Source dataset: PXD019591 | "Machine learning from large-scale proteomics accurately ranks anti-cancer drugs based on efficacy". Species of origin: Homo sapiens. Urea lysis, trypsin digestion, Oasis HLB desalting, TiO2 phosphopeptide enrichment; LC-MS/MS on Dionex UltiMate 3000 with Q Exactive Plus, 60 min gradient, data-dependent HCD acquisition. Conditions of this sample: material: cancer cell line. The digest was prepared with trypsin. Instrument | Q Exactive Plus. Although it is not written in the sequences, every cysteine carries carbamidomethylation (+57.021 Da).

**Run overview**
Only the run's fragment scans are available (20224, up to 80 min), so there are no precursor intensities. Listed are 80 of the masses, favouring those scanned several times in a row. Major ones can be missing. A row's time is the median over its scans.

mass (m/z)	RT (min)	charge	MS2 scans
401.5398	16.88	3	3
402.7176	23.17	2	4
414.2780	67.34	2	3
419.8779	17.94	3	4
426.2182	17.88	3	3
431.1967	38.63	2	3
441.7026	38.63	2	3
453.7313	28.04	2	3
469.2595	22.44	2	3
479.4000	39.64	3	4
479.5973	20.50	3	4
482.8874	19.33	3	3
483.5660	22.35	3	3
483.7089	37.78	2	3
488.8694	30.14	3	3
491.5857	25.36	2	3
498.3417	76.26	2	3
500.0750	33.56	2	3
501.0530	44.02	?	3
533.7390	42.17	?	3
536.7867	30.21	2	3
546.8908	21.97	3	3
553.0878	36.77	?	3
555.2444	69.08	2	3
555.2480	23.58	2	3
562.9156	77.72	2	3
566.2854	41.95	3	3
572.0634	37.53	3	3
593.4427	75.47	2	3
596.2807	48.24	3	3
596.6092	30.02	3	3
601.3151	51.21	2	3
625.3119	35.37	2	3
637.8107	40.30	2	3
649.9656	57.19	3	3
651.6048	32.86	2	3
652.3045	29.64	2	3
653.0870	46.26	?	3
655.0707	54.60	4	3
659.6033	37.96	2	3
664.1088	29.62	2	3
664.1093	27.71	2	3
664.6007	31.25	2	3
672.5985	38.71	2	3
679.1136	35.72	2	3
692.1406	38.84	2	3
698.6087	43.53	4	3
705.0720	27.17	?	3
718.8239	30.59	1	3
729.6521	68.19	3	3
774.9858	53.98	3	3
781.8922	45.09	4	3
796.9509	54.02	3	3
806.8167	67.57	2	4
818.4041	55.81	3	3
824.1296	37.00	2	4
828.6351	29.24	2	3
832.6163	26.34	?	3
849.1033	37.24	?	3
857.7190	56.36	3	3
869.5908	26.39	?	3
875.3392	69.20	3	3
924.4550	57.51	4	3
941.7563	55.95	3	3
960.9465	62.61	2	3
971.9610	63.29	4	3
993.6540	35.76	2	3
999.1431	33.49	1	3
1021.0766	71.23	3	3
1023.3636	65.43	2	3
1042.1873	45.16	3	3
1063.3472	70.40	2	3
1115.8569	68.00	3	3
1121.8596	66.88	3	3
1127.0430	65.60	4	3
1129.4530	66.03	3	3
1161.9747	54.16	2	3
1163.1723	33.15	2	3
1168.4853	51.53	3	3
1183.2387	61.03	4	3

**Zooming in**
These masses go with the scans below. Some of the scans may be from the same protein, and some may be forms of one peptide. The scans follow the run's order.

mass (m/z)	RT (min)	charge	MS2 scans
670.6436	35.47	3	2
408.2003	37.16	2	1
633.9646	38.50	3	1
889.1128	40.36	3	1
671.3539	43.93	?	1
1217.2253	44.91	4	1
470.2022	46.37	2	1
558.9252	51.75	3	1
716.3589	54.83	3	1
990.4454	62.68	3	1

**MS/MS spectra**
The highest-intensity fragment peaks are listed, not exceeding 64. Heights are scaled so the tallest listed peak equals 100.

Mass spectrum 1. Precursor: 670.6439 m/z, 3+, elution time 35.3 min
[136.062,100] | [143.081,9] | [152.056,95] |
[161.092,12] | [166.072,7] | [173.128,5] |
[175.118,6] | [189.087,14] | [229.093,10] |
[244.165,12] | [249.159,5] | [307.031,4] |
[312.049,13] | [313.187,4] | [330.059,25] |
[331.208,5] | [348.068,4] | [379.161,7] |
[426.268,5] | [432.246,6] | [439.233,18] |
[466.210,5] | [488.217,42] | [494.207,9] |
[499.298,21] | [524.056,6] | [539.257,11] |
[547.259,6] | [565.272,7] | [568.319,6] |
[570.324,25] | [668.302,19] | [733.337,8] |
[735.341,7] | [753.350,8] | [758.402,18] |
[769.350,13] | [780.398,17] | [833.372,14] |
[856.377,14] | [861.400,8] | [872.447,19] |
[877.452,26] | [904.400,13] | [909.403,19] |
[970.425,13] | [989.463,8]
Peak identities:
- a2, 161.09
- b2, 189.09
- y2, 244.17
- y3-98, 313.19
- y4-98, 426.27
- internal-PSHGSV, 565.27
- y6-98, 570.32
- y6, 668.30
- b8-18, 735.34
- b8, 753.35
- y8-98, 758.40
- y7, 769.35
- y8, 856.38
- y9-98, 872.45
- b10-18, 909.40
- y9, 970.43
Potential peptides:
- STPSHGSVSSLNSTGSLS(ph)PK 90%
From: Epidermal growth factor receptor substrate 15-like 1 (EPS15L1, Q9UBC2)

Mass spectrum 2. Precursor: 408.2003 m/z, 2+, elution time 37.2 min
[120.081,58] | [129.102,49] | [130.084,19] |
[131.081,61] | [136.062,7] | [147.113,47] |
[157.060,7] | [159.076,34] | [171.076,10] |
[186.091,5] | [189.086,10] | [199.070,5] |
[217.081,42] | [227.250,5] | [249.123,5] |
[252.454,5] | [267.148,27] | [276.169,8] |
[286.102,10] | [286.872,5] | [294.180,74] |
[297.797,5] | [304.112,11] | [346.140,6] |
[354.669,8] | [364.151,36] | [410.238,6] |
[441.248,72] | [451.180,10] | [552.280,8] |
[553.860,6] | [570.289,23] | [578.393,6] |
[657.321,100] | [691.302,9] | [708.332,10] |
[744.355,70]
Peak identities:
- F immonium, 120.08
- y1-18, 129.10
- y1-17, 130.08
- a2, 131.08
- y1, 147.11
- b2, 159.08
- y2-18, 276.17
- y2, 294.18
- internal-YEA-18, 346.14
- internal-YEA, 364.15
- b4, 451.18
- y5, 657.32
- y6, 744.36
Potential peptides:
- ASYEAFK 98%
From: Inhibitor of growth protein 3 (ING3, Q9NXR8)

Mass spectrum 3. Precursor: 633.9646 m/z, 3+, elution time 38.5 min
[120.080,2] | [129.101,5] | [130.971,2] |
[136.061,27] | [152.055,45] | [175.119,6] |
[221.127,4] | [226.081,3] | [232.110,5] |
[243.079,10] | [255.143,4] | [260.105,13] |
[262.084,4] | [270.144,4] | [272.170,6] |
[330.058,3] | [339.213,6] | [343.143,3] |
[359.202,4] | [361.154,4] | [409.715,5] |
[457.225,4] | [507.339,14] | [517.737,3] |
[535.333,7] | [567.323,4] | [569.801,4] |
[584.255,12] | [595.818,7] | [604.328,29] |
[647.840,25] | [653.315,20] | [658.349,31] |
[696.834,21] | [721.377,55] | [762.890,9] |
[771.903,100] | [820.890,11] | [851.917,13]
Peak identities:
- F immonium, 120.08
- y1, 175.12
- a2, 232.11
- y2-17, 255.14
- b2, 260.11
- internal-CT, 262.08
- y2, 272.17
- b3-18, 343.14
- y3, 359.20
- b3, 361.15
- y11-98^2+, 604.33
- y12-98^2+, 647.84
- y11^2+, 653.32
- y6, 658.35
- y12^2+, 696.83
- y13-98^2+, 721.38
- y14-98^2+, 771.90
- y14^2+, 820.89
- y15-98^2+, 851.92
Potential peptides:
- VCTFSPQRVS(ph)PTTSPR 99%
From: GAS2-like protein 1 (GAS2L1, Q99501)

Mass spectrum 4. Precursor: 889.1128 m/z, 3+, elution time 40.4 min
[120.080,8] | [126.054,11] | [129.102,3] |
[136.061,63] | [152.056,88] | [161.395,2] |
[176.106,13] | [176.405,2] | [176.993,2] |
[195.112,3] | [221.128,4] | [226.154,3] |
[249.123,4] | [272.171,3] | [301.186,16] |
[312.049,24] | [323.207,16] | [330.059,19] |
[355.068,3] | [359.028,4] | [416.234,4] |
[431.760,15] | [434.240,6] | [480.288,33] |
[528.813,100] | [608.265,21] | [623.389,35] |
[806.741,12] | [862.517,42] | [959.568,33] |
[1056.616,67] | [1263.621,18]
Peak identities:
- F immonium, 120.08
- y1-18, 129.10
- internal-PP, 195.11
- a2, 221.13
- internal-PK, 226.15
- b2, 249.12
- y3, 301.19
- internal-PPK, 323.21
- y9^2+, 431.76
- internal-PPPAA, 434.24
- y10^2+, 480.29
- y11^2+, 528.81
- y6, 623.39
- y9, 862.52
- y10, 959.57
- y11, 1056.62
Potential peptides:
- FTPPAESGS(ph)PSKETLPPPAAPPKPGK 30%
- FTPPAESGSPS(ph)KETLPPPAAPPKPGK 10%
- FTPPAESGSPSKET(ph)LPPPAAPPKPGK 10%
- FTPPAES(ph)GSPSKETLPPPAAPPKPGK 5%
- something else 45%
Localization is not certain.
From: Ras-associated and pleckstrin homology domains-containing protein 1 (RAPH1, Q70E73), if the peptide is right

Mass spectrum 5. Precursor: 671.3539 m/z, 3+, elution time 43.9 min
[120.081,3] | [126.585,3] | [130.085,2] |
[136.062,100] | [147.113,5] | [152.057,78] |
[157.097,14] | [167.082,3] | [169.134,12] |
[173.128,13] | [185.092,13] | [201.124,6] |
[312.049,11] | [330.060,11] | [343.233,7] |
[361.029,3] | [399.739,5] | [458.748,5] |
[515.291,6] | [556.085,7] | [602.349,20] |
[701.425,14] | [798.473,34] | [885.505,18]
Peak identities:
- y1-17, 130.09
- y1, 147.11
- a2, 157.10
- b2-18, 167.08
- b2, 185.09
- y3, 343.23
- y8^2+, 399.74
- b10-98^2+, 458.75
- b11-98^2+, 515.29
- y6, 602.35
- y7, 701.43
- y8, 798.47
- y9, 885.51
Potential peptides:
- SPSGPVKS(ph)PPLSPVGTTPVK 70%
- SPS(ph)GPVKSPPLSPVGTTPVK 10%
- S(ph)PSGPVKSPPLSPVGTTPVK 10%
Localization is not certain.
From: Ashwin (C2orf49, Q9BVC5)

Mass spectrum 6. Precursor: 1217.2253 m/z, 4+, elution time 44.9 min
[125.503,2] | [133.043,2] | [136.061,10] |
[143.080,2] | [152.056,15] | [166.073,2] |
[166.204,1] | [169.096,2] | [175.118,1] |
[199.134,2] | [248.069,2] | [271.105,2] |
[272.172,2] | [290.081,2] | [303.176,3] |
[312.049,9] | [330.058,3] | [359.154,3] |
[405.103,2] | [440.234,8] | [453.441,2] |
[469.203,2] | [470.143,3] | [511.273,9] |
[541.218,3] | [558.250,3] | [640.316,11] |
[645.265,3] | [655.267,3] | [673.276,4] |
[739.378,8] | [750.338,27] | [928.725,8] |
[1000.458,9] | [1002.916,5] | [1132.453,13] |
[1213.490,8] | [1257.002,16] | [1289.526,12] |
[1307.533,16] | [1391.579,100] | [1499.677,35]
Peak identities: nothing assigned
Potential peptides: no peptide assigned

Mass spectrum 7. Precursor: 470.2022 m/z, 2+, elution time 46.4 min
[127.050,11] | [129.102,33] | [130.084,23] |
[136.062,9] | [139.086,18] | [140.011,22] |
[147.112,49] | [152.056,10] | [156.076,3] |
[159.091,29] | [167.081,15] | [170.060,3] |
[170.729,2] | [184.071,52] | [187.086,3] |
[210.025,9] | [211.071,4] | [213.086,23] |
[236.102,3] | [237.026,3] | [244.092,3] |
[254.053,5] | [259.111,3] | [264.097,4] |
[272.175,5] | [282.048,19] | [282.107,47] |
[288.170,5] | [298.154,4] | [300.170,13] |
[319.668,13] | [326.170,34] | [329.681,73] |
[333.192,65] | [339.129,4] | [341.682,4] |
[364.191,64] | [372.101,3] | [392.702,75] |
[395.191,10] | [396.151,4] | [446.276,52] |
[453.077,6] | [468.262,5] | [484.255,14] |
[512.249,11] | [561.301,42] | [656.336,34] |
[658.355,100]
Peak identities:
- y1-18, 129.10
- y1-17, 130.08
- y1, 147.11
- W immonium, 159.09
- b3-98, 184.07
- internal-PD, 213.09
- a3, 254.05
- internal-LW-28, 272.18
- b3, 282.05
- internal-LW, 300.17
- internal-PDL, 326.17
- y5^2+, 329.68
- y2, 333.19
- y6-98^2+, 364.19
- y7-98^2+, 392.70
- b5-98, 396.15
- y3, 446.28
- internal-PDLW, 512.25
- y4, 561.30
- y5, 658.36
Potential peptides:
- GGS(ph)PDLWK 99%
From: Chromosome alignment-maintaining phosphoprotein 1 (CHAMP1, Q96JM3)

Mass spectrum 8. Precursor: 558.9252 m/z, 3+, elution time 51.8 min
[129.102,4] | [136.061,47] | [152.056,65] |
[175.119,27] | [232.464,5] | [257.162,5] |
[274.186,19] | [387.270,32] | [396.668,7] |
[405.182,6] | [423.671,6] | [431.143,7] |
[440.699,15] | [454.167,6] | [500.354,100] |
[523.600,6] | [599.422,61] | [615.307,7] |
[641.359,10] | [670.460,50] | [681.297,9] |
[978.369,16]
Peak identities:
- y1, 175.12
- y2-17, 257.16
- y2, 274.19
- y3, 387.27
- b7-98^2+, 454.17
- y4, 500.35
- y5, 599.42
- y11-98^2+, 641.36
- y6, 670.46
- b8-98, 978.37
Potential peptides:
- S(ph)QS(ph)REEQAVLLVR 99%
From: GAS2-like protein 1 (GAS2L1, Q99501)

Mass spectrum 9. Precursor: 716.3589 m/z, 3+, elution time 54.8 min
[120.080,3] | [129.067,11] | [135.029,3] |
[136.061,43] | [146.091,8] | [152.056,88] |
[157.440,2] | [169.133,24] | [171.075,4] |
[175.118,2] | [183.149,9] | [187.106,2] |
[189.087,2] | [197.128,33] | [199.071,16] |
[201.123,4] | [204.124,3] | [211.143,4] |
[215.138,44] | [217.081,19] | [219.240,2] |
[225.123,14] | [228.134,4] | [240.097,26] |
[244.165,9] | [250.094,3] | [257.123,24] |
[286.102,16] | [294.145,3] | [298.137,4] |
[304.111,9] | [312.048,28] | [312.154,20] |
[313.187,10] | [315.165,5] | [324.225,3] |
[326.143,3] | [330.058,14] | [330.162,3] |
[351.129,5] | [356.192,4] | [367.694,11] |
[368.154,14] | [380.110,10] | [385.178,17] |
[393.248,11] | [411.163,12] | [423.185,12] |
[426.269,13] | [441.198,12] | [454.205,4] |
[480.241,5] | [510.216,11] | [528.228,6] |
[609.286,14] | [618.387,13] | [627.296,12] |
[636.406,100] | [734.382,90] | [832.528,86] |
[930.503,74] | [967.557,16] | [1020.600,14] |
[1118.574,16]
Peak identities:
- internal-PV-28, 169.13
- internal-ST-18, 171.08
- internal-PL-28, 183.15
- internal-SV, 187.11
- internal-ST, 189.09
- internal-PV, 197.13
- internal-SE-18, 199.07
- internal-LS, 201.12
- internal-PL, 211.14
- a2, 215.14
- internal-SE, 217.08
- b2-18, 225.12
- internal-VQ, 228.13
- y2, 244.17
- internal-QQ, 257.12
- internal-SES-18, 286.10
- internal-SES, 304.11
- b3-18, 312.15
- y3-98, 313.19
- internal-SVQ, 315.17
- internal-PLI, 324.23
- b3, 330.16
- internal-VQQ, 356.19
- y6^2+, 367.69
- internal-QQQ, 385.18
- y3, 411.16
- y4-98, 426.27
- b4-18, 441.20
- b5-18, 528.23
- b6-18, 627.30
- y6-98, 636.41
- y6, 734.38
- y8-98, 832.53
- y8, 930.50
- y10-98, 1020.60
- y10, 1118.57
Potential peptides:
- ELSESVQQQSTPVPLIS(ph)PK 90%
From: MYND-type zinc finger-containing chromatin reader ZMYND8 (ZMYND8, Q9ULU4)

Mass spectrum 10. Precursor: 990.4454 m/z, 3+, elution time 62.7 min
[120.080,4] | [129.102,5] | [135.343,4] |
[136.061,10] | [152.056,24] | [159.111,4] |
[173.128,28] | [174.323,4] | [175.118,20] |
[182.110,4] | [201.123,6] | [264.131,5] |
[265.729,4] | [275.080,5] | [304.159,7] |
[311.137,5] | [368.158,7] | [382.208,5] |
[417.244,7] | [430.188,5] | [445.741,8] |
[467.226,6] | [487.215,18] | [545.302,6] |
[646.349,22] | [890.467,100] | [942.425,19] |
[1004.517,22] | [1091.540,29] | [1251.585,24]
Peak identities:
- F immonium, 120.08
- a2, 173.13
- y1, 175.12
- b2, 201.12
- internal-NC, 275.08
- y2, 304.16
- internal-PGLN, 382.21
- y3, 417.24
- y7^2+, 445.74
- y4, 545.30
- y5, 646.35
- y7, 890.47
- b8, 942.43
- y8, 1004.52
- y9, 1091.54
- y10, 1251.59
Potential peptides:
- SLTTECHLLDS(ph)PGLNCSNPFTQLER 85%
- something else 15%
From: Disks large-associated protein 5 (DLGAP5, Q15398)

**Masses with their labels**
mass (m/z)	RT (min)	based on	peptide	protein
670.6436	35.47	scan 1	STPSHGSVSSLNSTGSLS(ph)PK	EPS15L1
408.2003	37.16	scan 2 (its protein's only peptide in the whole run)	ASYEAFK	ING3 (rests on one peptide)
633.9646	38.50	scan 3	VCTFSPQRVS(ph)PTTSPR	GAS2L1
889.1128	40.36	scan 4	FTPPAESGS(ph)PSKETLPPPAAPPKPGK (only a guess)	RAPH1, if the peptide is right
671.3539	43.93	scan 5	SPSGPVKS(ph)PPLSPVGTTPVK (site uncertain)	C2orf49
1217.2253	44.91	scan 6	unknown	-
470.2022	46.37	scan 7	GGS(ph)PDLWK	CHAMP1
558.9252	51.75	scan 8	S(ph)QS(ph)REEQAVLLVR	GAS2L1
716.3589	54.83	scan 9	ELSESVQQQSTPVPLIS(ph)PK	ZMYND8
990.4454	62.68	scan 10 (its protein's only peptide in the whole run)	SLTTECHLLDS(ph)PGLNCSNPFTQLER	DLGAP5 (rests on one peptide)

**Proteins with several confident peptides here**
- Scans 3 and 8: 2 peptides of GAS2-like protein 1 (GAS2L1, Q99501). These scans cover residues 288-303 and 436-448 of its 681 residues.